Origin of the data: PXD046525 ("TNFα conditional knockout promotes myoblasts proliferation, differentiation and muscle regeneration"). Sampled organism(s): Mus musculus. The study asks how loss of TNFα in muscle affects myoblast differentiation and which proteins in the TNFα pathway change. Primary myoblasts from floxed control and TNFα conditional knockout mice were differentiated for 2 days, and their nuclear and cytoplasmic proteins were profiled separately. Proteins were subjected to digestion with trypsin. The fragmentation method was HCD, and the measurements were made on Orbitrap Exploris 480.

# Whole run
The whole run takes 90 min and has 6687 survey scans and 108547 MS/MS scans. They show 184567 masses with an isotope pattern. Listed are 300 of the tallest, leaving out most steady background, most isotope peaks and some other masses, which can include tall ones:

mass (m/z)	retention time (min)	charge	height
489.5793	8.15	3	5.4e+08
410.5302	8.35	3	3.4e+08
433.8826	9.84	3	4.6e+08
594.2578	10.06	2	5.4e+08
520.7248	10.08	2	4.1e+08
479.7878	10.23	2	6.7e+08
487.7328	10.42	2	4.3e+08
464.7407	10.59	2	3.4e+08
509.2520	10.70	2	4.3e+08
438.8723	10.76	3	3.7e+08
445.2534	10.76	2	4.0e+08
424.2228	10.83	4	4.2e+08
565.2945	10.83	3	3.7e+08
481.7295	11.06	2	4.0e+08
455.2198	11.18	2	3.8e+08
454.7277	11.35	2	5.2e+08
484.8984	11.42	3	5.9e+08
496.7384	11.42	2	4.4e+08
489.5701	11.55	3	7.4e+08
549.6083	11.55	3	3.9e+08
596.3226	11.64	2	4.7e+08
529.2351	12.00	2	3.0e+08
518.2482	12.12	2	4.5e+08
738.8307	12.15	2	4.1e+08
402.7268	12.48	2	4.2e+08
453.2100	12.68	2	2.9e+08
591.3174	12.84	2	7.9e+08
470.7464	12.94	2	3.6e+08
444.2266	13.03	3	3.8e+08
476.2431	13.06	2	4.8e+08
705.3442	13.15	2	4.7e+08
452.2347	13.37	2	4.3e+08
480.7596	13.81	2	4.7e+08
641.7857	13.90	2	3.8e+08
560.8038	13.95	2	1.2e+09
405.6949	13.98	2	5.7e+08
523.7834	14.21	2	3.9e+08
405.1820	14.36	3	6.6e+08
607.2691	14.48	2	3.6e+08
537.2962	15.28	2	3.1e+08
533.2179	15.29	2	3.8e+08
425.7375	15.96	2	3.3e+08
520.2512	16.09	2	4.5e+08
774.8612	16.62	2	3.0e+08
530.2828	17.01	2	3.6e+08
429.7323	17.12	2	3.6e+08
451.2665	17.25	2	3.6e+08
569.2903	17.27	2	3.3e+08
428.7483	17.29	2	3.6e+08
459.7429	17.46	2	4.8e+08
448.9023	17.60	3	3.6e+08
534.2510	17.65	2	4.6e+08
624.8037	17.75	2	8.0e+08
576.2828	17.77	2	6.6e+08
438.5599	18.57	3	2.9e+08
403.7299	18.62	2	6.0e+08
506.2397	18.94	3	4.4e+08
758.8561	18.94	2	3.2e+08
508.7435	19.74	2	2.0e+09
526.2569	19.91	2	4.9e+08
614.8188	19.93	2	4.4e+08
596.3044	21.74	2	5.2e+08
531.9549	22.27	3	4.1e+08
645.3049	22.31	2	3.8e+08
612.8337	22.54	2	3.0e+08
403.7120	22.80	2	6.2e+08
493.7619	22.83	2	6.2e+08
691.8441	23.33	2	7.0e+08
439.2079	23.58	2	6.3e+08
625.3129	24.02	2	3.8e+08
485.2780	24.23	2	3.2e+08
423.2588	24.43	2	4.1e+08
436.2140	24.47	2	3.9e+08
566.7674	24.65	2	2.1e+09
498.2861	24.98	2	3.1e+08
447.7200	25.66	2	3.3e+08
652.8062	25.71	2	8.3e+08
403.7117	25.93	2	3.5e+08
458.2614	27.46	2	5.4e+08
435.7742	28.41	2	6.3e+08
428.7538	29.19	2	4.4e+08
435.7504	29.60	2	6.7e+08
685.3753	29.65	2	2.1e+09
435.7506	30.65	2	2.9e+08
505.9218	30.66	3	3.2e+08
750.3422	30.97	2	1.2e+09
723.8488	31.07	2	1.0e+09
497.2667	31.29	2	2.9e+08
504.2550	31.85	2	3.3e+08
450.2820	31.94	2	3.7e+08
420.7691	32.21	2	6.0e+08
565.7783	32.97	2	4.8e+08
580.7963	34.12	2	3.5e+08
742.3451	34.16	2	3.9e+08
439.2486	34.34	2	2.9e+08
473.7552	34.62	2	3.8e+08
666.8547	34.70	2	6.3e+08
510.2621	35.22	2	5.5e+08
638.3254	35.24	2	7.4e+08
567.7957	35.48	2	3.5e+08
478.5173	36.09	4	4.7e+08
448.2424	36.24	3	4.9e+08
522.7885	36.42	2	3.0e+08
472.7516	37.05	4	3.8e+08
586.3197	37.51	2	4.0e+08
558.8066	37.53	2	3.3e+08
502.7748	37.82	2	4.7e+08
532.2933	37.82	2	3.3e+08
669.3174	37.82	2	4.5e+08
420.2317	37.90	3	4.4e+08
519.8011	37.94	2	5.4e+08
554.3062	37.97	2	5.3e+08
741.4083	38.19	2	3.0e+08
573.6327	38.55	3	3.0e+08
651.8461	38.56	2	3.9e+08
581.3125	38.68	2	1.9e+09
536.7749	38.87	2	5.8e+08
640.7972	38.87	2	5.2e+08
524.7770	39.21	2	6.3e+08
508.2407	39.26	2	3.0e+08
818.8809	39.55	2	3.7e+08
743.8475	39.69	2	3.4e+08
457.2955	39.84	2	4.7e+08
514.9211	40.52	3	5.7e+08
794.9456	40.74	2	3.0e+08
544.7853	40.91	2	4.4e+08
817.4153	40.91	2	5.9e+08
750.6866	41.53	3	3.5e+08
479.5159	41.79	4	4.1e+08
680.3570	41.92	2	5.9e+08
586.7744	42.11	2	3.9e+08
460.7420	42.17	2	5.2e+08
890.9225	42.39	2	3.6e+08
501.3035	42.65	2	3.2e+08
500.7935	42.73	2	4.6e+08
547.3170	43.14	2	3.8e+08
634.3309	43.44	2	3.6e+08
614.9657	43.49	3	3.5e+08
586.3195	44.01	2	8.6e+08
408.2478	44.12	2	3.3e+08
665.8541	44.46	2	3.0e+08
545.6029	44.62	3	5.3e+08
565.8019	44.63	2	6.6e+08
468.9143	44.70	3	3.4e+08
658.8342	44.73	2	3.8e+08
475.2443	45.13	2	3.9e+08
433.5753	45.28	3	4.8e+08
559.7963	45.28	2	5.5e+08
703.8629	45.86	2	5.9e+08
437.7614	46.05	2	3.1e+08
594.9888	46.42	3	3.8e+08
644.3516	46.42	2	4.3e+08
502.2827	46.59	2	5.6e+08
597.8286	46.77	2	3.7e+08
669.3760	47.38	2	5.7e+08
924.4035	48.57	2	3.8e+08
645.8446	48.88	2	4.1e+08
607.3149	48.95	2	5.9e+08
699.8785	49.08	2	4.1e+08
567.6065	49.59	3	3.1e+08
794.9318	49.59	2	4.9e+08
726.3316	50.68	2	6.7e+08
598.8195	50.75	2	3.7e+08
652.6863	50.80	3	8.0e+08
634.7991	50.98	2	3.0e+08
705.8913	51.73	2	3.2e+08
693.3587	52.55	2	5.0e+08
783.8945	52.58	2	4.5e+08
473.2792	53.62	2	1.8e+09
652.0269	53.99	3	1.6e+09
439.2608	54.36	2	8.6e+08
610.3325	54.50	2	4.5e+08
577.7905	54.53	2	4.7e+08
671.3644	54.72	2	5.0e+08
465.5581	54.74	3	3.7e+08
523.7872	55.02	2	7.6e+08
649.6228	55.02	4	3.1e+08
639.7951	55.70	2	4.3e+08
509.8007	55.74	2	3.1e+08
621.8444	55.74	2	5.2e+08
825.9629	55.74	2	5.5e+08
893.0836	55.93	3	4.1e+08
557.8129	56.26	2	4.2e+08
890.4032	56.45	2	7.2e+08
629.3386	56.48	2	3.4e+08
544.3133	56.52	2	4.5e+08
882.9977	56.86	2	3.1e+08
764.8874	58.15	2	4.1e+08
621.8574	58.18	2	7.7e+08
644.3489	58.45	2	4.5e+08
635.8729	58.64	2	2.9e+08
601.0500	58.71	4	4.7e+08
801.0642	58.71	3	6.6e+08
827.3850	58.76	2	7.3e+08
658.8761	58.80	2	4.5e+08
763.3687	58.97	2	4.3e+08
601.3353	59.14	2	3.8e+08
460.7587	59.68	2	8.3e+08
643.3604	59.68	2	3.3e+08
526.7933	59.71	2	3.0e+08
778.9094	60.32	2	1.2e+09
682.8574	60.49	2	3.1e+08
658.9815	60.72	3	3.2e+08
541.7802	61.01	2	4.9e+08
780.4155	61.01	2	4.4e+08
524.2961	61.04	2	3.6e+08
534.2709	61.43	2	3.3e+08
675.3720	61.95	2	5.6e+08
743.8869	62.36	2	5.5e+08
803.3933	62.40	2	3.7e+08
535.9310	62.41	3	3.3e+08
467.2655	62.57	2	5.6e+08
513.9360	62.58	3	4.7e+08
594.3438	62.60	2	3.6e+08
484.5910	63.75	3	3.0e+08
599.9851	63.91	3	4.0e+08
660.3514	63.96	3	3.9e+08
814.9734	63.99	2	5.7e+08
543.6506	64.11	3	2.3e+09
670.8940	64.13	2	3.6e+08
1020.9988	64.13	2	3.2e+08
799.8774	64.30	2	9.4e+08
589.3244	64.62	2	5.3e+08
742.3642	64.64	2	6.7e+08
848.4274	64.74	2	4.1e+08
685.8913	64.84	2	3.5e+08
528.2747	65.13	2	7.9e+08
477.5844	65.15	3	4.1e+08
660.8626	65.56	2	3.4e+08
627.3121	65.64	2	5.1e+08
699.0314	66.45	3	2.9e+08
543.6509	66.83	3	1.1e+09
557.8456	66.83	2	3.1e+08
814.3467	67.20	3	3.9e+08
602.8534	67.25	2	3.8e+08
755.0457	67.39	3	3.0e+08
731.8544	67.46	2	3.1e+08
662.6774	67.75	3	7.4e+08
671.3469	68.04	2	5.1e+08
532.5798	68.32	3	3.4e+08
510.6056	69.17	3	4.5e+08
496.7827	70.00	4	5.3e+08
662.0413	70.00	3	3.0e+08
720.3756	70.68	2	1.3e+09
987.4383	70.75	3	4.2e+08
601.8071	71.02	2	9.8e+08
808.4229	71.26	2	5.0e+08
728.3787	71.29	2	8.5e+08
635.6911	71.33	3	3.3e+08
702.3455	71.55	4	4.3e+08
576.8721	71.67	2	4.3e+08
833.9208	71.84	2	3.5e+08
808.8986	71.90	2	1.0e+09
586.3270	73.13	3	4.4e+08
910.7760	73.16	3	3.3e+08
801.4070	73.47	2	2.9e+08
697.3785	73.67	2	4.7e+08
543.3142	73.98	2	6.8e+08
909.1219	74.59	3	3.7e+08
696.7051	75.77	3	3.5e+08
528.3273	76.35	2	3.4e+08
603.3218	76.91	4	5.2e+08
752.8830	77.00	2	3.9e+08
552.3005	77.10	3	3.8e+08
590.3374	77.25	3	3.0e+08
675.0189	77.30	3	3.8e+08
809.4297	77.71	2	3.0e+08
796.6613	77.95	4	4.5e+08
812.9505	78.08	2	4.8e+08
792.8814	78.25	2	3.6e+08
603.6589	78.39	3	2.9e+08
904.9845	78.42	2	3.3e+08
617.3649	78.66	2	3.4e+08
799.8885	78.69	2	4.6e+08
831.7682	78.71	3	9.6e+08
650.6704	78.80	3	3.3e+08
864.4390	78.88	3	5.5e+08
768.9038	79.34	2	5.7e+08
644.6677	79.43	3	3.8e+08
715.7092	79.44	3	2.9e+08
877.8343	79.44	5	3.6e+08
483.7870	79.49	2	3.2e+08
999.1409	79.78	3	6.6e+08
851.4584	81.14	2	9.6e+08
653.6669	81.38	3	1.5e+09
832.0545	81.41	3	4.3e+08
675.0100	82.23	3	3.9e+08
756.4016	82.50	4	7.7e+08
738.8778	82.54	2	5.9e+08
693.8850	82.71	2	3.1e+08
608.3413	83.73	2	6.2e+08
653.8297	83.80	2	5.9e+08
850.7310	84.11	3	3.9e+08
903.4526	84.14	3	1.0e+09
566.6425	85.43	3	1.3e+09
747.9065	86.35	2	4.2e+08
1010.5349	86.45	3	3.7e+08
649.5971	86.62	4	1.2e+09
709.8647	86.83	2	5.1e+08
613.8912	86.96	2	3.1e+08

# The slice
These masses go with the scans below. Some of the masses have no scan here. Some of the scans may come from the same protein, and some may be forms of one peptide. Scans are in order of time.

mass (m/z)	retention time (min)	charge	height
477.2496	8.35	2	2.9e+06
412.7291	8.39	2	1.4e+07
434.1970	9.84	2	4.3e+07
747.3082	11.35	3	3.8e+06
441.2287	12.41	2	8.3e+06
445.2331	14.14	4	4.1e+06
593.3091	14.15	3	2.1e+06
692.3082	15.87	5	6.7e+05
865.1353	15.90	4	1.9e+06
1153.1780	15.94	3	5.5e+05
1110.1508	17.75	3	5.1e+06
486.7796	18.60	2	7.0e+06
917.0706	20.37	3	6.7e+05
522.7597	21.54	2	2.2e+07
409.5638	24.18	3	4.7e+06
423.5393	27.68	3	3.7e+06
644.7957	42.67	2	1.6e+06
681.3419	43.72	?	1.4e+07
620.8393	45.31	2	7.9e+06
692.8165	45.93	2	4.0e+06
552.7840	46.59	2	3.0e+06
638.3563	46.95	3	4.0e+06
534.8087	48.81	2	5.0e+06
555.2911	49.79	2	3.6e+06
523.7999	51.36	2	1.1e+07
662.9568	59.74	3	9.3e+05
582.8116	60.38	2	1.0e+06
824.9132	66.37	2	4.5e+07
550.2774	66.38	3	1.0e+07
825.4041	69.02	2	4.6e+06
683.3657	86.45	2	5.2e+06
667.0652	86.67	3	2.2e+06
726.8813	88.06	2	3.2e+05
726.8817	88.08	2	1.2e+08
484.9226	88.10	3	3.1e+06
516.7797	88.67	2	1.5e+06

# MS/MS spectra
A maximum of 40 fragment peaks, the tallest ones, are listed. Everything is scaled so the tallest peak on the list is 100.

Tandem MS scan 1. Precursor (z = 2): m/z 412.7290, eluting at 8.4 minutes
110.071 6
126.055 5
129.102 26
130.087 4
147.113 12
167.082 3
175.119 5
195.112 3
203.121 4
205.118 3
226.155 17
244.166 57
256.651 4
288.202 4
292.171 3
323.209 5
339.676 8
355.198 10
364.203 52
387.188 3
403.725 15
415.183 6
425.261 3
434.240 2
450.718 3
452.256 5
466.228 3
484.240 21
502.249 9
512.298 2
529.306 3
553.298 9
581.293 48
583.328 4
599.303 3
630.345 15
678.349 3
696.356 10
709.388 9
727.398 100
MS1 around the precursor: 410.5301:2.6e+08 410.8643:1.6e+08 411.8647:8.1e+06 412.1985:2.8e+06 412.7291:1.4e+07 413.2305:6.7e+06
Explained peaks:
- y6+, 727.398
- y2+, 244.166
- y6++, 364.203
- b5+, 581.293
- y1-H2O+, 129.102
- y4-H2O+, 484.240
- y2-H2O+, 226.155
- precursor-H2O++, 403.725
- y5+, 630.345
- y1+, 147.113
- y3-H2O+, 355.198
- y4+, 502.249
- a5+, 553.298
- y6-H2O+, 709.388
- b6++, 339.676
- b3+, 323.209
- y1-NH3+, 130.087
- b2+, 195.112
- b6+, 678.349
- int(KEE), 387.188
- b4-H2O+, 434.240
Proposed sequence: PPKEEPK
Assignment confidence: firm
Close rivals: none in contention
Source protein: Heat shock 70 kDa protein 4 (Hspa4, Q61316) (or a close relative)

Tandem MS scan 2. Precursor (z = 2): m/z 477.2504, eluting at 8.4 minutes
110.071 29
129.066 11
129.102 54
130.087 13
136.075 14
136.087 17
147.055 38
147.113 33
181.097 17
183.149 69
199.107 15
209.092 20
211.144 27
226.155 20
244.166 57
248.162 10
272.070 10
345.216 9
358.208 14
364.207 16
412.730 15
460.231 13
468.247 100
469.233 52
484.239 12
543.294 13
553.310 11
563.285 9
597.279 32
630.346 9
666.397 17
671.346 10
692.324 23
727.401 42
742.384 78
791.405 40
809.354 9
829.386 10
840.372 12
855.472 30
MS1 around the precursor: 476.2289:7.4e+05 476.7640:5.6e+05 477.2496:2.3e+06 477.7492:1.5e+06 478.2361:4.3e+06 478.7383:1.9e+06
Against scan 1, the neutral mass is about 129.04 Da heavier. The peaks in common include scan 1's y1+, y2+, y5+, y6+ and y6++.
Explained peaks:
- precursor-H2O++, 468.247
- y2+, 244.166
- y1-H2O+, 129.102
- y6+, 727.401
- y1+, 147.113
- b6-H2O+, 692.324
- b2-H2O+, 209.092
- y2-H2O+, 226.155
- y6++, 364.207
- y7++, 412.730
- a2+, 199.107
- y1-NH3+, 130.087
- y4-H2O+, 484.239
- b5-H2O+, 563.285
- y5+, 630.346
Proposed sequence: EPPKEEPK
Assignment confidence: firm
Close rivals: none in contention
Source protein: Heat shock 70 kDa protein 4 (Hspa4, Q61316)

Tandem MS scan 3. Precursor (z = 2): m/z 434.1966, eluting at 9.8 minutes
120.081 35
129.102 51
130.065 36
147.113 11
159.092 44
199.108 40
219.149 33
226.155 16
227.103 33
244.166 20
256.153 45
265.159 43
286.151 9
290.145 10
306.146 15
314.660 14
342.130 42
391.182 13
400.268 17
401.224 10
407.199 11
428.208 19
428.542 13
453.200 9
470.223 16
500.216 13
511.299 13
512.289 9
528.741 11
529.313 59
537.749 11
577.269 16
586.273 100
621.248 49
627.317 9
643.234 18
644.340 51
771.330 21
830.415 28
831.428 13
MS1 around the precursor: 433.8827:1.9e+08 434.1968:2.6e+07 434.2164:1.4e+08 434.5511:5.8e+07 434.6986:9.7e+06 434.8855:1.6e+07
Explained peaks:
- y5+, 621.248
- F immonium, 120.081
- a2+, 219.149
- y2+, 290.145
Proposed sequence: FVSEDDR
Assignment confidence: good
Close rivals: none in contention
Source protein: Heat shock 70 kDa protein 4 (Hspa4, Q61316)
Probably mixed in: KPEDWDERPK [z=3] - y1+ 147.113, b2+ 226.155, y2+ 244.166, y3+ 400.268, b4+ 470.223, y4+ 529.313, y5+ 644.340, b6+ 771.330, y6+ 830.415

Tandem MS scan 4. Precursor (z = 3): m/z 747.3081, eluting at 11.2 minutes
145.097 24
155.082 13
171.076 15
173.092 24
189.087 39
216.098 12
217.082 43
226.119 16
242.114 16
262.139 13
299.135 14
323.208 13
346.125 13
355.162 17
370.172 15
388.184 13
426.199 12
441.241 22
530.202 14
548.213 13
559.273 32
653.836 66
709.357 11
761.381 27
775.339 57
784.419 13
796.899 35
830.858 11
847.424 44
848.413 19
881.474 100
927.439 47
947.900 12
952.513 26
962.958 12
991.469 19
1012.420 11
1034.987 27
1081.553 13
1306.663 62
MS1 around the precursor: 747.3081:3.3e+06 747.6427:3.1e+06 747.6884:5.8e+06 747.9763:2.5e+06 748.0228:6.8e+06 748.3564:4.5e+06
Explained peaks:
- y13++, 775.339
- b2+, 217.082
- a2+, 189.087
- b3+, 346.125
- y16++, 947.900
- y14-H2O++, 830.858
- y17++, 1012.420
Proposed sequence: SEESEEPMETDQN(deam)AKEEEK
Assignment confidence: tentative
Close rivals: SEESEEPMETDQ(deam)NAKEEEK (speculative)
Source protein: Heat shock 70 kDa protein 4 (Hspa4, Q61316), if the peptide is right

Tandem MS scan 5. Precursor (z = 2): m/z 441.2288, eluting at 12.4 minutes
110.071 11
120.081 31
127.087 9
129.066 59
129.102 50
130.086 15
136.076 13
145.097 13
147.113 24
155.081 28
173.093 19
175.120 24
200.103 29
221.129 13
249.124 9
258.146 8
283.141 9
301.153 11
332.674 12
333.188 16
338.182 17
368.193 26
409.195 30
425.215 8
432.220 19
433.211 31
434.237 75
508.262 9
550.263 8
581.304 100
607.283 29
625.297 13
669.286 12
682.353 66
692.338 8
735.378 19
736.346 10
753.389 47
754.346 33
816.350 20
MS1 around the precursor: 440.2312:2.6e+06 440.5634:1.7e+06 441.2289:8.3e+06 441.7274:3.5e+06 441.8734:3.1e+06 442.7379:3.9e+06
Explained peaks:
- y5+, 581.304
- y4+, 434.237
- y6+, 682.353
- b2+, 129.066
- y7+, 753.389
- F immonium, 120.081
- b3+, 200.103
- int(AT-H2O), 155.081
- y7-H2O++, 368.193
- y1+, 175.120
- int(AT), 173.093
- y7-H2O+, 735.378
- precursor-H2O++, 432.220
- y3+, 333.188
- int(AT-CO), 145.097
- int(TF-CO), 221.129
- y6-H2O++, 332.674
- b4+, 301.153
- b4-H2O+, 283.141
- int(TF), 249.124
Proposed sequence: GAATFTSAR
Assignment confidence: firm
Close rivals: none in contention
Source protein: Alpha-2-macroglobulin (A2M, Q7SIH1, Bos taurus), a common contaminant

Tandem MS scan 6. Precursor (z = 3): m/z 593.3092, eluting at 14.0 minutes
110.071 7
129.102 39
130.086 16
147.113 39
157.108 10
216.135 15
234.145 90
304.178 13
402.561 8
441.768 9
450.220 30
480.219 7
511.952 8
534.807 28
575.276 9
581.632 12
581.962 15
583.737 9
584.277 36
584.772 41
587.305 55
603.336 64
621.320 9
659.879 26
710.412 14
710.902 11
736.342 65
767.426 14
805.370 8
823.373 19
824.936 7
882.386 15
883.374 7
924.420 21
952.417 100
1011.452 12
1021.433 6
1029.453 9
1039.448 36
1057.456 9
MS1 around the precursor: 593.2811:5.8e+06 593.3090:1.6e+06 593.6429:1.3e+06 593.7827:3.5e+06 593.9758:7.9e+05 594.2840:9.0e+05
Explained peaks:
- y9++, 603.336
- precursor-H2O+++, 587.305
- y8++, 534.807
- y10++, 659.879
- y12++, 767.426
- y1-H2O+, 157.108
- y7++, 441.768
- y12+++, 511.952
- y13++, 824.936
- H immonium, 110.071
Proposed sequence: EDNTIHWTRPQKPR
Assignment confidence: firm
Close rivals: none in contention
Source protein: Alpha-2-macroglobulin (A2M, Q7SIH1, Bos taurus), a common contaminant
Probably mixed in: RFPGYDSESK [z=2] - y1+ 147.113, y2+ 234.145, b2+ 304.178, y4+ 450.220, b5+ 621.320, b6+ 736.342, b7+ 823.373, y8+ 882.386, b8+ 952.417, y9+ 1029.453, b9+ 1039.448

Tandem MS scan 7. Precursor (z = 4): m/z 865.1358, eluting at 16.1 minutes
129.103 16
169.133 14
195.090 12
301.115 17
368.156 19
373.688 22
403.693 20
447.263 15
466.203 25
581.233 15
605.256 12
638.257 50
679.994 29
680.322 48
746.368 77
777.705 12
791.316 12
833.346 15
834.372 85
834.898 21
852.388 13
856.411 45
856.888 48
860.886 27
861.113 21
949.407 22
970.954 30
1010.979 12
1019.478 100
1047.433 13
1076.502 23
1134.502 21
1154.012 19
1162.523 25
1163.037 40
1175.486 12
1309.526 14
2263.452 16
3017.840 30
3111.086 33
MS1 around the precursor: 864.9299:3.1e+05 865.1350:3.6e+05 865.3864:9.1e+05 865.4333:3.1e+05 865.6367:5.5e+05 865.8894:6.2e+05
Explained peaks:
- y21++, 1019.478
- b8+, 834.372
- y7+, 746.368
- b6+, 638.257
- y21+++ isotope, 680.322
- y20++, 970.954
- y21+++, 679.994
- precursor-NH3++++, 860.886
- y24++, 1162.523
- b4+, 466.203
- y22++, 1076.502
- b9+, 949.407
- y7++, 373.688
- b11+, 1134.502
- y17++, 834.898
- y24-NH3++, 1154.012
- b7++, 368.156
- int(QN(deam)G), 301.115
- y1-H2O+, 129.103
- y4+, 447.263
- b5+, 581.233
- y21-NH3++, 1010.979
Proposed sequence: HAEQN(deam)GPVDGQGDNPGSQAAEHGADTAVPSDGDKK
Assignment confidence: good
Close rivals: none in contention
Source protein: Heat shock 70 kDa protein 4 (Hspa4, Q61316)

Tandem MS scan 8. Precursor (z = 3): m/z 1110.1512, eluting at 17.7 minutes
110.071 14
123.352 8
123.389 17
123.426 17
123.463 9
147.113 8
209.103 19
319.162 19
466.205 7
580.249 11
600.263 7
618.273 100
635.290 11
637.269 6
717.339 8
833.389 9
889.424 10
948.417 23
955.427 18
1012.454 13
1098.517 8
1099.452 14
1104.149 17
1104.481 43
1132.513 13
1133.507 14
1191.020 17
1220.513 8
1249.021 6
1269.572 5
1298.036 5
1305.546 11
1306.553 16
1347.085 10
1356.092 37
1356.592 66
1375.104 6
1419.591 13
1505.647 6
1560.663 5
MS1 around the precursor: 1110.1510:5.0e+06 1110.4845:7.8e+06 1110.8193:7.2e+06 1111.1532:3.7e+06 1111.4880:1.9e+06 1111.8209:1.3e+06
Explained peaks:
- y6+, 618.273
- b28++ isotope, 1356.592
- precursor-NH3+++, 1104.481
- b28++, 1356.092
- b9+, 948.417
- b2+, 209.103
- y3+, 319.162
- y20++, 955.427
- y25++, 1191.020
- precursor-H2O+++, 1104.149
- b27++, 1306.553
- b11+, 1133.507
- H immonium, 110.071
- b14+, 1419.591
- y21++, 1012.454
- y12+, 1132.513
- b13+, 1305.546
- y13++, 635.290
- b5+, 580.249
- b28-H2O++, 1347.085
- y9+, 889.424
- b8+, 833.389
- y7+, 717.339
- y1+, 147.113
- b25++, 1220.513
- b4+, 466.205
- y6-H2O+, 600.263
- y29++, 1375.104
- b6+, 637.269
- b31++, 1505.647
- y13+, 1269.572
- y32++, 1560.663
- b27-NH3++, 1298.036
Proposed sequence: HAEQNGPVDGQGDNPGSQAAEHGADTAVPSDGDK
Assignment confidence: good
Close rivals: none in contention
Source protein: Heat shock 70 kDa protein 4 (Hspa4, Q61316)

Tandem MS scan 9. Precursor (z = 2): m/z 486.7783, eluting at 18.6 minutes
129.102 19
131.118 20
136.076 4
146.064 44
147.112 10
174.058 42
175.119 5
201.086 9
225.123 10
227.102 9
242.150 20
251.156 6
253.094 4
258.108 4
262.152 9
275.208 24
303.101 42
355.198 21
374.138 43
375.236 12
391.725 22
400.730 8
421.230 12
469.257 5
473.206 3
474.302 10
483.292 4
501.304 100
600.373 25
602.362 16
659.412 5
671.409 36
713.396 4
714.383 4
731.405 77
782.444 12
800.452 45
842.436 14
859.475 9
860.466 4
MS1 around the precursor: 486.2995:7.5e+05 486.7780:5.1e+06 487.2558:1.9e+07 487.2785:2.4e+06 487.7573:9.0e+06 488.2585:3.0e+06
Explained peaks:
- y6+, 731.405
- b2+, 242.150
- y5+, 602.362
- y7-NH3+, 842.436
- y3+, 375.236
- y7-H2O++, 421.230
- b2-NH3+, 225.123
- y4+, 474.302
- y2+, 262.152
- y1+, 175.119
- y6-NH3+, 714.383
- y6-H2O+, 713.396
Proposed sequence: LQEQVLSR
Assignment confidence: firm
Close rivals: none in contention
Source protein: Large ribosomal subunit protein bL28m (Mrpl28, Q9D1B9)

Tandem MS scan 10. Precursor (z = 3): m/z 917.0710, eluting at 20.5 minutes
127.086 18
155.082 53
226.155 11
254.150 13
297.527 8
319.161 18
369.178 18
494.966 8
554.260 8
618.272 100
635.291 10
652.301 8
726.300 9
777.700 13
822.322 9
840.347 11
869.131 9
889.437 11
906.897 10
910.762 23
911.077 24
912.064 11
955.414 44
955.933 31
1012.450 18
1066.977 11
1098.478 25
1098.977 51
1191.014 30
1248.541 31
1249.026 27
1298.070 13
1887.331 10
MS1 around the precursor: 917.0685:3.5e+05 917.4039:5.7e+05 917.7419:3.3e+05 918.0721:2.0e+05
Compared with scan 8, the neutral mass is about 579.24 Da lighter. The peaks in common include scan 8's y3+, y6+, y9+, y13++, y21++ and y25++. Moved by the same mass: scan 8's b8+ to 254.150 (b3+ here), b9+ to 369.178 (b4+ here), b11+ to 554.260 (b6+ here), b13+ to 726.300 (b8+ here), b14+ to 840.347 (b9+ here).
Explained peaks:
- y6+, 618.272
- b2+, 155.082
- y23++ isotope, 1098.977
- y26++, 1248.541
- y25++, 1191.014
- y23++, 1098.478
- precursor-H2O+++, 911.077
- y21++, 1012.450
- a2+, 127.086
- y3+, 319.161
- b4+, 369.178
- b3+, 254.150
- y27++, 1298.070
- b9+, 840.347
- a3+, 226.155
- y9+, 889.437
- y13++, 635.291
- y19++, 906.897
- b8+, 726.300
- b6+, 554.260
Proposed sequence: GPVDGQGDNPGSQAAEHGADTAVPSDGDK
Assignment confidence: good
Close rivals: none in contention
Source protein: Heat shock 70 kDa protein 4 (Hspa4, Q61316)

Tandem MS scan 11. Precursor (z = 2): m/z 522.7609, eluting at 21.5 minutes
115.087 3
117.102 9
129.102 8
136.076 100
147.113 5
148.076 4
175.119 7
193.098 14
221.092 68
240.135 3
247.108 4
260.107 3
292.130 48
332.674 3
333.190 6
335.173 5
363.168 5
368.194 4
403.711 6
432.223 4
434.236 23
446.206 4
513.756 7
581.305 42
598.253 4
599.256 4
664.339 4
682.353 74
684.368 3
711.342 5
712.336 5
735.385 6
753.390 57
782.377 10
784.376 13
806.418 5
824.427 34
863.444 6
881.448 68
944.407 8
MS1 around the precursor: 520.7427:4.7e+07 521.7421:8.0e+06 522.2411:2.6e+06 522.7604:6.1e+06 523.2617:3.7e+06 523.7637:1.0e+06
Compared with scan 5, this peptide measures about 163.06 Da heavier. Shared peaks include scan 5's y1+, y3+, y4+, y5+, y6+ and y7+. Shifted by that mass: scan 5's b2+ to 292.130 (b3+ here), b3+ to 363.168 (b4+ here).
Explained peaks:
- Y immonium, 136.076
- y6+, 682.353
- b2+, 221.092
- y9+, 881.448
- y7+, 753.390
- b3+, 292.130
- y5+, 581.305
- y8+, 824.427
- y4+, 434.236
- a2+, 193.098
- y1+, 175.119
- precursor-H2O++, 513.756
- y8-H2O++, 403.711
- y3+, 333.190
- y9-H2O+, 863.444
- y7-H2O+, 735.385
- b4+, 363.168
- a4+, 335.173
- y8-H2O+, 806.418
- b7+, 712.336
- y9-H2O++, 432.223
- y7-H2O++, 368.194
- b5-H2O+, 446.206
- y6-H2O+, 664.339
- y6-H2O++, 332.674
Proposed sequence: YGAATFTSAR
Assignment confidence: firm
Close rivals: none in contention
Source protein: Alpha-2-macroglobulin (A2M, Q7SIH1, Bos taurus), a common contaminant

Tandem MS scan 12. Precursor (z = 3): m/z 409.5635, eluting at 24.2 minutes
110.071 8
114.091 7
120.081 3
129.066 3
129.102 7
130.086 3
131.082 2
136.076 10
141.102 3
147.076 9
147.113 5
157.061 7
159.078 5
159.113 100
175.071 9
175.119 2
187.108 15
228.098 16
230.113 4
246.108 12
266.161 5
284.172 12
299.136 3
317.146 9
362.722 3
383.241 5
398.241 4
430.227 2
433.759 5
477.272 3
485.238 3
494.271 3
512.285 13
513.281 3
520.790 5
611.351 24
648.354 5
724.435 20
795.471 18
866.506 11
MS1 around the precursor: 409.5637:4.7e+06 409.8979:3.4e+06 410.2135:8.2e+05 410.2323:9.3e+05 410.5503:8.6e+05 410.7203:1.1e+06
Explained peaks:
- a2+, 159.113
- y5+, 611.351
- y6+, 724.435
- y7+, 795.471
- int(SSA-H2O), 228.098
- b2+, 187.108
- y4+, 512.285
- int(SSA), 246.108
- y2+, 284.172
- y8+, 866.506
- int(SS), 175.071
- int(SS-CO), 147.076
- int(SSAA), 317.146
- H immonium, 110.071
- y1-H2O+, 129.102
- int(SS-H2O), 157.061
- y3+, 383.241
- y1+, 147.113
- y10++, 520.790
- y8++, 433.759
- int(SA), 159.078
- y2-H2O+, 266.161
- y7++, 398.241
- int(SAA), 230.113
- y4-H2O+, 494.271
- y1-NH3+, 130.086
- y6++, 362.722
- b6-H2O+, 485.238
- y9++, 477.272
- int(SA-CO), 131.082
Proposed sequence: SVSSAALVEVHK
Assignment confidence: firm
Close rivals: none in contention
Source protein: Heat shock 70 kDa protein 4 (Hspa4, Q61316)

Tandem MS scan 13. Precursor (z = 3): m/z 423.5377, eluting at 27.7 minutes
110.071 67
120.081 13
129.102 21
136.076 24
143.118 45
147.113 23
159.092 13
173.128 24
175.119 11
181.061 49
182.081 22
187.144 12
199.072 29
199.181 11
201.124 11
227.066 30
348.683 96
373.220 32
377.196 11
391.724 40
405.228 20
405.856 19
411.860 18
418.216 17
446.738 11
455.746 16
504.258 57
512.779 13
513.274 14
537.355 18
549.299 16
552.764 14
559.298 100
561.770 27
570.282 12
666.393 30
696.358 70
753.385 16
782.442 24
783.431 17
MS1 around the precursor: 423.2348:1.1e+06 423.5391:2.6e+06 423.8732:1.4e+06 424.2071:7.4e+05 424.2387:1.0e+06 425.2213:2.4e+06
Against scan 6, the neutral mass is about 509.31 Da lighter. Moved by the same mass, divided by the ion's charge: that scan's y9++ to 348.683 (y5++ here), y10++ to 405.228 (y6++ here), y12++ to 512.779 (y8++ here), y13++ to 570.282 (y9++ here).
Explained peaks:
- y4+, 559.298
- y5++, 348.683
- y5+, 696.358
- H immonium, 110.071
- y8-NH3++, 504.258
- y3+, 373.220
- b2-H2O+, 227.066
- y9-NH3++, 561.770
- y6++, 405.228
- y7++, 455.746
- W immonium, 159.092
- y8++, 512.779
- y9++, 570.282
- y7-H2O++, 446.738
Proposed sequence: EDNTIHWTRP
Assignment confidence: firm
Close rivals: none in contention
Source protein: Alpha-2-macroglobulin (A2M, Q7SIH1, Bos taurus), a common contaminant

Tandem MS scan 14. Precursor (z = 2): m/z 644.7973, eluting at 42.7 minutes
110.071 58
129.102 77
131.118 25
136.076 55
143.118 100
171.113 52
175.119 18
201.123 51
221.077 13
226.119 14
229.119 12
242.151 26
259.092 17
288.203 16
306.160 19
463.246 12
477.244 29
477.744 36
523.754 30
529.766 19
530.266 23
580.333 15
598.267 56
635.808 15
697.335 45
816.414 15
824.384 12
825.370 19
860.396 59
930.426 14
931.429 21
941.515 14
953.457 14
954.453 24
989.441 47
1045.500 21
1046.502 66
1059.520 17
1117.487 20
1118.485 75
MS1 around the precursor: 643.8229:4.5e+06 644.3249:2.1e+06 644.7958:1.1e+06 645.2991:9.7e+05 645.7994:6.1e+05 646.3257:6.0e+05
Explained peaks:
- a2+, 143.118
- y8+, 1118.485
- y6+, 860.396
- y4+, 598.267
- Y immonium, 136.076
- b2+, 171.113
- int(VE-CO), 201.123
- y7+, 989.441
- y5+, 697.335
- y2+, 306.160
- y1+, 175.119
- int(EE), 259.092
- int(VE), 229.119
Proposed sequence: AVEEYVYEMR
Assignment confidence: firm
Close rivals: none in contention
Source protein: Heat shock 70 kDa protein 4 (Hspa4, Q61316)

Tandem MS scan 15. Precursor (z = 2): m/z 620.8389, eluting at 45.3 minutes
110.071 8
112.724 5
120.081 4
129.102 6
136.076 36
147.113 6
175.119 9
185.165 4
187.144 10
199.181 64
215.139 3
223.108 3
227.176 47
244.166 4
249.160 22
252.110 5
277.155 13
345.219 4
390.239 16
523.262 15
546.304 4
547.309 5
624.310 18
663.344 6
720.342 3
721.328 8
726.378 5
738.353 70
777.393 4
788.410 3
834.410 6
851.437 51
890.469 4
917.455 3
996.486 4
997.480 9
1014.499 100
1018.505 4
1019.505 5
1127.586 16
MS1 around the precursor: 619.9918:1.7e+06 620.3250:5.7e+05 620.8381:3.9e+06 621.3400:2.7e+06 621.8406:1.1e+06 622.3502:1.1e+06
Explained peaks:
- y8+, 1014.499
- y6+, 738.353
- a2+, 199.181
- y7+, 851.437
- b2+, 227.176
- Y immonium, 136.076
- int(LY-CO), 249.160
- y5+, 624.310
- y9+, 1127.586
- b3+, 390.239
- y4+, 523.262
- int(LY), 277.155
- y8-NH3+, 997.480
- y1+, 175.119
- y6-NH3+, 721.328
- y7-NH3+, 834.410
- y8-H2O+, 996.486
- y6-H2O+, 720.342
Proposed sequence: ILYLNTGYQR
Assignment confidence: firm
Close rivals: none in contention
Source protein: Alpha-2-macroglobulin (A2M, Q7SIH1, Bos taurus), a common contaminant

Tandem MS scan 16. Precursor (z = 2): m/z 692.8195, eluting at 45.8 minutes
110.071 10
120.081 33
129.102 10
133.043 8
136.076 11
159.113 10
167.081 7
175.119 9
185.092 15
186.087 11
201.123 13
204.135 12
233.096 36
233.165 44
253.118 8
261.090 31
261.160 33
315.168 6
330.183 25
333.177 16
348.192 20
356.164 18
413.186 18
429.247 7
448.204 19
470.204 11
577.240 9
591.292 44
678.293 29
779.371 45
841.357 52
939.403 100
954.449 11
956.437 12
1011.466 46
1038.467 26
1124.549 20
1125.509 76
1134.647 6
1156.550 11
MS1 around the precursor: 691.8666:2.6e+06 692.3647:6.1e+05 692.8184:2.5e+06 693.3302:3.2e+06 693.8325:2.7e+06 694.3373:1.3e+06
Explained peaks:
- y7+, 841.357
- y9+, 1011.466
- a2+, 233.096
- b2+, 261.090
- y6+, 678.293
- y10+, 1124.549
- y4+, 448.204
- b3-H2O+, 356.164
- b4-H2O+, 413.186
- y3+, 333.177
- y2+, 204.135
- Y immonium, 136.076
- y8+, 954.449
- y1-H2O+, 129.102
- y3-H2O+, 315.168
Proposed sequence: EMLGLYTEN(deam)EGK
Assignment confidence: firm
Close rivals: none in contention
Source protein: a variant or close relative of Heat shock 70 kDa protein 4 (Hspa4, Q61316)

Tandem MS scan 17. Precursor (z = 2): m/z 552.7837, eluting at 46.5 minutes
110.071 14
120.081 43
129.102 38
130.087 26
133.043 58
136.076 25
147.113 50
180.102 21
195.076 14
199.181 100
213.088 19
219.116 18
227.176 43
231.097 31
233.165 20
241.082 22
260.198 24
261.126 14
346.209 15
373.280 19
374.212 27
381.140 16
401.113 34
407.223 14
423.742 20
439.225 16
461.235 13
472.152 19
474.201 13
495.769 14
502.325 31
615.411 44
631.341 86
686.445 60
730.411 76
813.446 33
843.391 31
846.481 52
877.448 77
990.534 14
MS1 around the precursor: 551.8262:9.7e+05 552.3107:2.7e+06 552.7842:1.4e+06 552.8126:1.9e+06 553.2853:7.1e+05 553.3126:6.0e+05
Explained peaks:
- y6+, 686.445
- C(cam) immonium, 133.043
- y7+, 846.481
- y1+, 147.113
- y5+, 615.411
- y1-H2O+, 129.102
- b3-H2O+, 401.113
- a2+, 231.097
- y4+, 502.325
- y1-NH3+, 130.087
- y2+, 260.198
- b2-H2O+, 241.082
- y7++, 423.742
- y3+, 373.280
- b4-H2O+, 472.152
- int(EC(cam)AL), 474.201
Proposed sequence: EEC(cam)ALEIIK
Assignment confidence: firm
Close rivals: none in contention
Source protein: 11-beta-hydroxysteroid dehydrogenase 1 (Hsd11b1, P50172)

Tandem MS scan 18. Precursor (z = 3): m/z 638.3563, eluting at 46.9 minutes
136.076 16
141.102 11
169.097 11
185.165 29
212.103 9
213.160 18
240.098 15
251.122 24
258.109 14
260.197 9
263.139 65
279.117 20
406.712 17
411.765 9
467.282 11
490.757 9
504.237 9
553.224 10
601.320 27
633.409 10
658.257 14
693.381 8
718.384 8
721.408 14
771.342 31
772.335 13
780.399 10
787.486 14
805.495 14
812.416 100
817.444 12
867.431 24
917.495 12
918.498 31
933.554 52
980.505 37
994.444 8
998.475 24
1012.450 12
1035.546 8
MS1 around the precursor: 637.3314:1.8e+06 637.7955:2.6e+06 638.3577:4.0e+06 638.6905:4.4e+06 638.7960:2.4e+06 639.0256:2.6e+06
Explained peaks:
- y7+, 812.416
- b9+, 933.554
- y9+, 980.505
- a2+, 185.165
- y5+, 601.320
- b2+, 213.160
- y7++, 406.712
- b8-H2O+, 787.486
- b8+, 805.495
- int(PA), 169.097
- b9++, 467.282
- int(PA-CO), 141.102
- b6+, 633.409
- int(PNPED), 553.224
- y2+, 260.197
- int(PN), 212.103
- y9++, 490.757
Proposed sequence: VILAHVTAQPAPNPEDLK
Assignment confidence: good
Close rivals: none in contention
Source protein: Alpha-2-macroglobulin (A2M, Q7SIH1, Bos taurus), a common contaminant

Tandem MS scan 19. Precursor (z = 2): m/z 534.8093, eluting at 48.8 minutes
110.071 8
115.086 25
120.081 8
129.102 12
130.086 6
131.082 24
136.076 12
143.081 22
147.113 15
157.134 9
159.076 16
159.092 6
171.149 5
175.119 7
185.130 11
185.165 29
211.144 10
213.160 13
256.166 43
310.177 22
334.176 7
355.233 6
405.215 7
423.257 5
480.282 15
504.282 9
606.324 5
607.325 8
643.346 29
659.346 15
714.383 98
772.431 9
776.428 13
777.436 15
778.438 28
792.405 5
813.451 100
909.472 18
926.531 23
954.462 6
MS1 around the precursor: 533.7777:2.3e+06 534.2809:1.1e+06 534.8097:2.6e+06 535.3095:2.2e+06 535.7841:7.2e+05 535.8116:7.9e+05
Explained peaks:
- y6+, 714.383
- int(ALA), 256.166
- y5+, 643.346
- y2+, 310.177
- y4+, 480.282
- y1+, 147.113
- Y immonium, 136.076
- y1-H2O+, 129.102
- int(LAYG), 405.215
- int(YGI), 334.176
- y1-NH3+, 130.086
- b4+, 355.233
- y3+, 423.257
Proposed sequence: AVALAYGIYK
Assignment confidence: good
Close rivals: AAVLAYGIYK (speculative)
Source protein: Heat shock 70 kDa protein 4 (Hspa4, Q61316) (or a close relative)

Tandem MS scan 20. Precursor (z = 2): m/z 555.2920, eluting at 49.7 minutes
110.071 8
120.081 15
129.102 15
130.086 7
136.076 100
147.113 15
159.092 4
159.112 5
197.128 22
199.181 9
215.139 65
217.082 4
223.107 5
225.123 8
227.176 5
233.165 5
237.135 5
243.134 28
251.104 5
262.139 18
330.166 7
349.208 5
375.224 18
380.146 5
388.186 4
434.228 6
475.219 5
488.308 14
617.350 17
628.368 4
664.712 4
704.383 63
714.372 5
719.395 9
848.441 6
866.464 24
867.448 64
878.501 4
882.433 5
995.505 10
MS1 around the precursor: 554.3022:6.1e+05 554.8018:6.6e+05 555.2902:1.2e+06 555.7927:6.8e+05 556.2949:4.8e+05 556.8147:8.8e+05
Explained peaks:
- Y immonium, 136.076
- a2+, 215.139
- y7+, 867.448
- y6+, 704.383
- b2+, 243.134
- y2+, 262.139
- y3+, 375.224
- y5+, 617.350
- y1+, 147.113
- y1-H2O+, 129.102
- y4+, 488.308
- int(IL-CO), 199.181
- b2-H2O+, 225.123
- y1-NH3+, 130.086
- int(SEI), 330.166
- y7++, 434.228
- b7+, 848.441
- int(YS-CO), 223.107
- int(YS), 251.104
- int(YSE), 380.146
- int(IL), 227.176
- b4-H2O+, 475.219
- b3-H2O+, 388.186
- int(SE), 217.082
Proposed sequence: ELYSEILDK
Assignment confidence: firm
Close rivals: none in contention
Source protein: Large ribosomal subunit protein bL28m (Mrpl28, Q9D1B9)

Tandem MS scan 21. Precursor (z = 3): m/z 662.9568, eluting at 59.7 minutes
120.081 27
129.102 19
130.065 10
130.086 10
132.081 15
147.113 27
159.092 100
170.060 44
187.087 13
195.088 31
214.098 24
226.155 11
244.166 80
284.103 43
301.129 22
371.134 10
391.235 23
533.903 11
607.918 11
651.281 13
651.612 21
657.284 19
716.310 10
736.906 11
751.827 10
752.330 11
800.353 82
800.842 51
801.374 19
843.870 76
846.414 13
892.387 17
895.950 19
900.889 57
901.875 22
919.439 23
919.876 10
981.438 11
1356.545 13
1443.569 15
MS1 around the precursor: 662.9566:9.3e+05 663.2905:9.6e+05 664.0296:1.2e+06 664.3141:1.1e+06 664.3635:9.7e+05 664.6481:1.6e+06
Explained peaks:
- W immonium, 159.092
- y14++, 800.353
- y2+, 244.166
- y15++, 843.870
- y16++, 900.889
- b2-NH3+, 284.103
- F immonium, 120.081
- y1+, 147.113
- y3+, 391.235
- b2+, 301.129
- precursor-NH3+++, 657.284
- y1-H2O+, 129.102
- y2-H2O+, 226.155
- y14+++, 533.903
- y13++ isotope, 752.330
- y8+, 981.438
- y1-NH3+, 130.086
- y13++, 751.827
- y12++, 716.310
- b3-NH3+, 371.134
Proposed sequence: WNSPAEEGLSDC(cam)EVFPK, carrying a sodium ion in place of a proton (+21.982 Da) at an undetermined site
Assignment confidence: good
Close rivals: none in contention
Source protein: Heat shock 70 kDa protein 4 (Hspa4, Q61316)

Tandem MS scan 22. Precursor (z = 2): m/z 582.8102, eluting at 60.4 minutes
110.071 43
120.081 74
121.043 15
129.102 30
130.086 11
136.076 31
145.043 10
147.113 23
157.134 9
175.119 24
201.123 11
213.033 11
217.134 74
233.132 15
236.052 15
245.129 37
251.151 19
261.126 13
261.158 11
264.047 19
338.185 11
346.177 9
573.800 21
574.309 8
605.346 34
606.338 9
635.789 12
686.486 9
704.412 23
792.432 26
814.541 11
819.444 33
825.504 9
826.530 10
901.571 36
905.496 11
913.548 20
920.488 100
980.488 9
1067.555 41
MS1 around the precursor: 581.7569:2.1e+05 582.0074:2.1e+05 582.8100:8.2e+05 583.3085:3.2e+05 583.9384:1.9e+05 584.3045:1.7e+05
Explained peaks:
- y8+, 920.488
- a2+, 217.134
- F immonium, 120.081
- y9+, 1067.555
- b2+, 245.129
- y5+, 605.346
- y7+, 819.444
- y1+, 175.119
- y6+, 704.412
- precursor-H2O++, 573.800
- int(SI), 201.123
- b3+, 346.177
Proposed sequence: PFTDVSIVMR
Assignment confidence: firm
Close rivals: none in contention
Source protein: Intermembrane lipid transfer protein VPS13A (Vps13a, Q5H8C4)

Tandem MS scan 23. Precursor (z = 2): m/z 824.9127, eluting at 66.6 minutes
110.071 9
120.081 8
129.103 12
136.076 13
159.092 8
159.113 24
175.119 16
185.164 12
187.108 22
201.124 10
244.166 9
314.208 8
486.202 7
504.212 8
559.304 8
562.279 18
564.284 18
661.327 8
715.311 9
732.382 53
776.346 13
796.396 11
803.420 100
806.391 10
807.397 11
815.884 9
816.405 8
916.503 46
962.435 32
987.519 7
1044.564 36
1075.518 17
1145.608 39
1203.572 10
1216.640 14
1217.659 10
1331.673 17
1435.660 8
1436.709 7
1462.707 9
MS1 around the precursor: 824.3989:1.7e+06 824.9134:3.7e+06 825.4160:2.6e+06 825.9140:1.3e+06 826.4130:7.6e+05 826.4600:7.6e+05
Explained peaks:
- y7+, 803.420
- y6+, 732.382
- y8+, 916.503
- y10+, 1145.608
- y9+, 1044.564
- a2+, 159.113
- b2+, 187.108
- y4+, 562.279
- y12+, 1331.673
- y1+, 175.119
- y11+, 1216.640
- b7-H2O+, 715.311
- y13+, 1462.707
- precursor-NH3++, 816.405
- b5+, 504.212
- b5-H2O+, 486.202
Proposed sequence: SVMDATQIAGLNC(cam)LR
Assignment confidence: firm
Close rivals: none in contention
Source protein: Heat shock 70 kDa protein 4 (Hspa4, Q61316)

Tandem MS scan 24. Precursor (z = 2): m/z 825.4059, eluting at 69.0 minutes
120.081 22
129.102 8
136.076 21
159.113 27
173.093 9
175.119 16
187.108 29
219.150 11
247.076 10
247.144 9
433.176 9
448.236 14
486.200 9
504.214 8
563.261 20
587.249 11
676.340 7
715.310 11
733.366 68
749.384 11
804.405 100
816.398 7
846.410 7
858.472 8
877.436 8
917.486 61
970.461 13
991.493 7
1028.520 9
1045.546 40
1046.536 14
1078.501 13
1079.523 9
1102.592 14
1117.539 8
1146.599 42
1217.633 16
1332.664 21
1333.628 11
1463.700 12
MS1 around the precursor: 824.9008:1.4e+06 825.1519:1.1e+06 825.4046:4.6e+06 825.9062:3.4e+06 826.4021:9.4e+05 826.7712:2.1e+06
Relative to scan 23, the neutral mass is about 0.99 Da heavier. Shared peaks include scan 23's b2+, b5+ and y1+. Shifted by that mass: scan 23's y4+ to 563.261, y6+ to 733.366, y7+ to 804.405, y8+ to 917.486, y9+ to 1045.546.
Explained peaks:
- y7+, 804.405
- y6+, 733.366
- y8+, 917.486
- y10+, 1146.599
- y9+, 1045.546
- b2+, 187.108
- a2+, 159.113
- y12+, 1332.664
- y4+, 563.261
- y1+, 175.119
- y11+, 1217.633
- y3+, 448.236
- y13+, 1463.700
- b7-H2O+, 715.310
- b6-H2O+, 587.249
- int(MD), 247.076
- b5-H2O+, 486.200
- y9-NH3+, 1028.520
- b4+, 433.176
- int(AT), 173.093
- b5+, 504.214
- precursor-H2O++, 816.398
- y5+, 676.340
- b8+, 846.410
Proposed sequence: SVMDATQIAGLN(deam)C(cam)LR
Assignment confidence: firm
Close rivals: none in contention
Source protein: Heat shock 70 kDa protein 4 (Hspa4, Q61316)

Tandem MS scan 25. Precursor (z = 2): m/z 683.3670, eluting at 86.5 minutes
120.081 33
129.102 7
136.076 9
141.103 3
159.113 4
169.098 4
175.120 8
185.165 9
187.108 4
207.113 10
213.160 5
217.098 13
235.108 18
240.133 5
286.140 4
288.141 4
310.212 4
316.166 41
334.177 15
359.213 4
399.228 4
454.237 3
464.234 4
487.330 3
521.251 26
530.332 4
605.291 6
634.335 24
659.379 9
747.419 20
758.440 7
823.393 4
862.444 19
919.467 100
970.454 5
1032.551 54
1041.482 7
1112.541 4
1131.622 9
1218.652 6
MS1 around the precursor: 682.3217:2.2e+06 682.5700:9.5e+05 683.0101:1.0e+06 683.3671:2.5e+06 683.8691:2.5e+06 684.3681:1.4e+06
Explained peaks:
- y9+, 919.467
- y10+, 1032.551
- b3-H2O+, 316.166
- F immonium, 120.081
- y5+, 521.251
- y6+, 634.335
- y7+, 747.419
- y8+, 862.444
- b2+, 235.108
- b3+, 334.177
- b2-H2O+, 217.098
- a2+, 207.113
- y11+, 1131.622
- int(VL-CO), 185.165
- y1+, 175.120
- y12+, 1218.652
- int(VL), 213.160
- int(SV), 187.108
- int(LGD), 286.140
- int(SV-H2O), 169.098
- int(SV-CO), 159.113
- int(LGDI), 399.228
Proposed sequence: FSVLGDILGSAMR
Assignment confidence: firm
Close rivals: none in contention
Source protein: Alpha-2-macroglobulin (A2M, Q7SIH1, Bos taurus), a common contaminant

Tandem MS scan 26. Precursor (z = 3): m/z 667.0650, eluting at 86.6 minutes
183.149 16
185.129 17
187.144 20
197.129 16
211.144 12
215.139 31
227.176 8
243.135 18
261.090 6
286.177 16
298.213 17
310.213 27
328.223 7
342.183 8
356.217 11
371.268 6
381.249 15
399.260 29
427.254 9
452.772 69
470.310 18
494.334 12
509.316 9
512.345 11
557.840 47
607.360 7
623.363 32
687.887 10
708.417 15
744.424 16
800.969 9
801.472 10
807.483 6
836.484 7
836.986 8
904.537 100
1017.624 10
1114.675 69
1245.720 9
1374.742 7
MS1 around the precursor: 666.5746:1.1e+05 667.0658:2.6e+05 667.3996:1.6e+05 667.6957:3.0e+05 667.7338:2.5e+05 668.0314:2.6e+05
Explained peaks:
- y8+, 904.537
- y8++, 452.772
- y10+, 1114.675
- y10++, 557.840
- y11++, 623.363
- b2+, 215.139
- b4+, 399.260
- b3-H2O+, 310.213
- a2+, 187.144
- int(LE), 243.135
- y4+, 470.310
- int(IA), 185.129
- int(IAL), 298.213
- int(PL-CO), 183.149
- int(TIA), 286.177
- y13++, 744.424
- b2-H2O+, 197.129
- b4-H2O+, 381.249
- y6+, 708.417
- int(PL), 211.144
- b5-H2O+, 494.334
- int(LLE), 356.217
- b5+, 512.345
- y12++, 687.887
- y14++ isotope, 801.472
- y9+, 1017.624
- int(ALLE), 427.254
- y11+, 1245.720
- y9++, 509.316
- y14++, 800.969
- int(MPL), 342.183
- y15++ isotope, 836.986
- int(LL), 227.176
- b3+, 328.223
- y5+, 607.360
- y15++, 836.484
- y12+, 1374.742
- int(EM), 261.090
- a4+, 371.268
- y7+, 807.483
Proposed sequence: ITIALLEMPLPVTHPVVR
Assignment confidence: firm
Close rivals: none in contention
Source protein: Alpha-2-macroglobulin (A2M, Q7SIH1, Bos taurus), a common contaminant

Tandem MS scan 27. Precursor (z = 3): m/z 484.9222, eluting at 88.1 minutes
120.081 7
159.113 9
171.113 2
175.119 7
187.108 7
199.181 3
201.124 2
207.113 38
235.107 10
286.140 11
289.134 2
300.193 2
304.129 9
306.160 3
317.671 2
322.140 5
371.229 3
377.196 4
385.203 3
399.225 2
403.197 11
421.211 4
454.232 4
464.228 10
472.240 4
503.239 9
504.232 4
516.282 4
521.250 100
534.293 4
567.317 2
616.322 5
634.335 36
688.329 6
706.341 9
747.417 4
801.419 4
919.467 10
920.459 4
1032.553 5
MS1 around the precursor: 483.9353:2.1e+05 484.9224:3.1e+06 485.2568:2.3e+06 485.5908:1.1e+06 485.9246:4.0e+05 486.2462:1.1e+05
Relative to scan 25, this peptide measures about 87.03 Da heavier. Shared peaks include scan 25's y1+, y5+, y6+, y7+, y9+ and y10+. Moved by the same mass: that scan's b2+ to 322.140 (b3+ here), b3+ to 421.211 (b4+ here).
Explained peaks:
- y5+, 521.250
- a2+, 207.113
- y6+, 634.335
- int(LGD), 286.140
- b4-H2O+, 403.197
- y4+, 464.228
- b2+, 235.107
- y9+, 919.467
- int(SV-CO), 159.113
- b3-H2O+, 304.129
- y5-H2O+, 503.239
- b7+, 706.341
- F immonium, 120.081
- y1+, 175.119
- int(SV), 187.108
- b7-H2O+, 688.329
- y6-H2O+, 616.322
- y10+, 1032.553
- b3+, 322.140
- b4+, 421.211
- y3+, 377.196
- b5+, 534.293
- y7+, 747.417
- b5-H2O+, 516.282
- b8-H2O+, 801.419
- y2+, 306.160
- int(ILGS), 371.229
- y2-NH3+, 289.134
- y6++, 317.671
- int(LGDI), 399.225
- int(LG), 171.113
- int(SVL), 300.193
Proposed sequence: SFSVLGDILGSAMR
Assignment confidence: firm
Close rivals: none in contention
Source protein: Alpha-2-macroglobulin (A2M, Q7SIH1, Bos taurus), a common contaminant

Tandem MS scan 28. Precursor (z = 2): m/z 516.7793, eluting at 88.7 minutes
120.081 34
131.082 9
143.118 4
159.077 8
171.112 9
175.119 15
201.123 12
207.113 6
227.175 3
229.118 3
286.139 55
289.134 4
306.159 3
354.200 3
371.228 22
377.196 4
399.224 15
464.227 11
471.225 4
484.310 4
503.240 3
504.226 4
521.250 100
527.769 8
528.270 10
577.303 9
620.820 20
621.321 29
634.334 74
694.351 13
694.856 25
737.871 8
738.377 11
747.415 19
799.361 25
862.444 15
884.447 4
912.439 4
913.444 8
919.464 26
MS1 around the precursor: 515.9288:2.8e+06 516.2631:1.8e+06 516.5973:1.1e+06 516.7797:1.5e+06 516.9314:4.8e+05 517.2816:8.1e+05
Compared with scan 25, this peptide measures about 333.18 Da lighter. Recurring here: scan 25's y1+, y5+, y6+, y7+, y8+ and y9+.
Explained peaks:
- y5+, 521.250
- y6+, 634.334
- b3+, 286.139
- y9+, 919.464
- a4+, 371.228
- y7+, 747.415
- y8+, 862.444
- b4+, 399.224
- y1+, 175.119
- int(DI-CO), 201.123
- y4+, 464.227
- b2+, 171.112
- int(SA-CO), 131.082
- int(SA), 159.077
- a2+, 143.118
- y2-NH3+, 289.134
- y3+, 377.196
- y5-NH3+, 504.226
- int(DI), 229.118
- y2+, 306.159
- y5-H2O+, 503.240
- int(IL), 227.175
Proposed sequence: LGDILGSAMR
Assignment confidence: firm
Close rivals: none in contention
Source protein: Alpha-2-macroglobulin (A2M, Q7SIH1, Bos taurus), a common contaminant

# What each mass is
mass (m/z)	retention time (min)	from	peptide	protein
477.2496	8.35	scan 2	EPPKEEPK	Hspa4
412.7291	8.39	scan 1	PPKEEPK	Hspa4 (or a close relative)
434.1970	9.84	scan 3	FVSEDDR	Hspa4
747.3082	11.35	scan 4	SEESEEPMETDQN(deam)AKEEEK (uncertain)	Hspa4, if the peptide is right
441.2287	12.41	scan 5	GAATFTSAR	A2M of Bos taurus, a contaminant
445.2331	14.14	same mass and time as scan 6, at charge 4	EDNTIHWTRPQKPR	A2M of Bos taurus, a contaminant
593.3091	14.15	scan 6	EDNTIHWTRPQKPR	A2M of Bos taurus, a contaminant
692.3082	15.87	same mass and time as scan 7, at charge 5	HAEQN(deam)GPVDGQGDNPGSQAAEHGADTAVPSDGDKK	Hspa4
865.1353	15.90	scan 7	HAEQN(deam)GPVDGQGDNPGSQAAEHGADTAVPSDGDKK	Hspa4
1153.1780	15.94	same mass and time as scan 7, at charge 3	HAEQN(deam)GPVDGQGDNPGSQAAEHGADTAVPSDGDKK	Hspa4
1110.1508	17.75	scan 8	HAEQNGPVDGQGDNPGSQAAEHGADTAVPSDGDK	Hspa4
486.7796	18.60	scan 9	LQEQVLSR	Mrpl28
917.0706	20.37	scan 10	GPVDGQGDNPGSQAAEHGADTAVPSDGDK	Hspa4
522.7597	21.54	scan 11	YGAATFTSAR	A2M of Bos taurus, a contaminant
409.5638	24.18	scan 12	SVSSAALVEVHK	Hspa4
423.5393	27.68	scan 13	EDNTIHWTRP	A2M of Bos taurus, a contaminant
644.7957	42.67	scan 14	AVEEYVYEMR	Hspa4
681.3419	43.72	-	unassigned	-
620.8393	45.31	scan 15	ILYLNTGYQR	A2M of Bos taurus, a contaminant
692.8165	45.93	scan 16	EMLGLYTEN(deam)EGK	a variant or close relative of Hspa4
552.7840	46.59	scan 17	EEC(cam)ALEIIK	Hsd11b1
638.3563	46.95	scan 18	VILAHVTAQPAPNPEDLK	A2M of Bos taurus, a contaminant
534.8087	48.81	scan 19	AVALAYGIYK	Hspa4 (or a close relative)
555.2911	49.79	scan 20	ELYSEILDK	Mrpl28
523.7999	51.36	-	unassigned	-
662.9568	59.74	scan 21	WNSPAEEGLSDC(cam)EVFPK plus a sodium ion in place of a proton (+21.982 Da), site not determined	Hspa4
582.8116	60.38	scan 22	PFTDVSIVMR	Vps13a
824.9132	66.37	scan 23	SVMDATQIAGLNC(cam)LR	Hspa4
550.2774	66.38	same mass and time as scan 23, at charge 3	SVMDATQIAGLNC(cam)LR	Hspa4
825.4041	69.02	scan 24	SVMDATQIAGLN(deam)C(cam)LR	Hspa4
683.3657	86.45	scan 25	FSVLGDILGSAMR	A2M of Bos taurus, a contaminant
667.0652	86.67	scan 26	ITIALLEMPLPVTHPVVR	A2M of Bos taurus, a contaminant
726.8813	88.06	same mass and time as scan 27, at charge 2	SFSVLGDILGSAMR	A2M of Bos taurus, a contaminant
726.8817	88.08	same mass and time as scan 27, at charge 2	SFSVLGDILGSAMR	A2M of Bos taurus, a contaminant
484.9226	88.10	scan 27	SFSVLGDILGSAMR	A2M of Bos taurus, a contaminant
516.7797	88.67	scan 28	LGDILGSAMR	A2M of Bos taurus, a contaminant

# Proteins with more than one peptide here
- Scans 1, 2, 3, 7, 8, 10, 12, 14, 16, 19, 21, 23 and 24: 12 peptides of Heat shock 70 kDa protein 4 (Hspa4, Q61316) or of its close relatives. Scan 4 may belong here too.
- Scans 5, 6, 11, 13, 15, 18, 25, 26, 27 and 28: 10 peptides of Alpha-2-macroglobulin (A2M, Q7SIH1, Bos taurus), a common contaminant. These scans cover residues 984-997, 1042-1051, 1142-1159, 1214-1227, 1249-1266 and 1301-1310 of its 1510 residues.
- Scans 9 and 20: 2 peptides of Large ribosomal subunit protein bL28m (Mrpl28, Q9D1B9). These scans cover residues 113-121 and 238-245 of its 257 residues.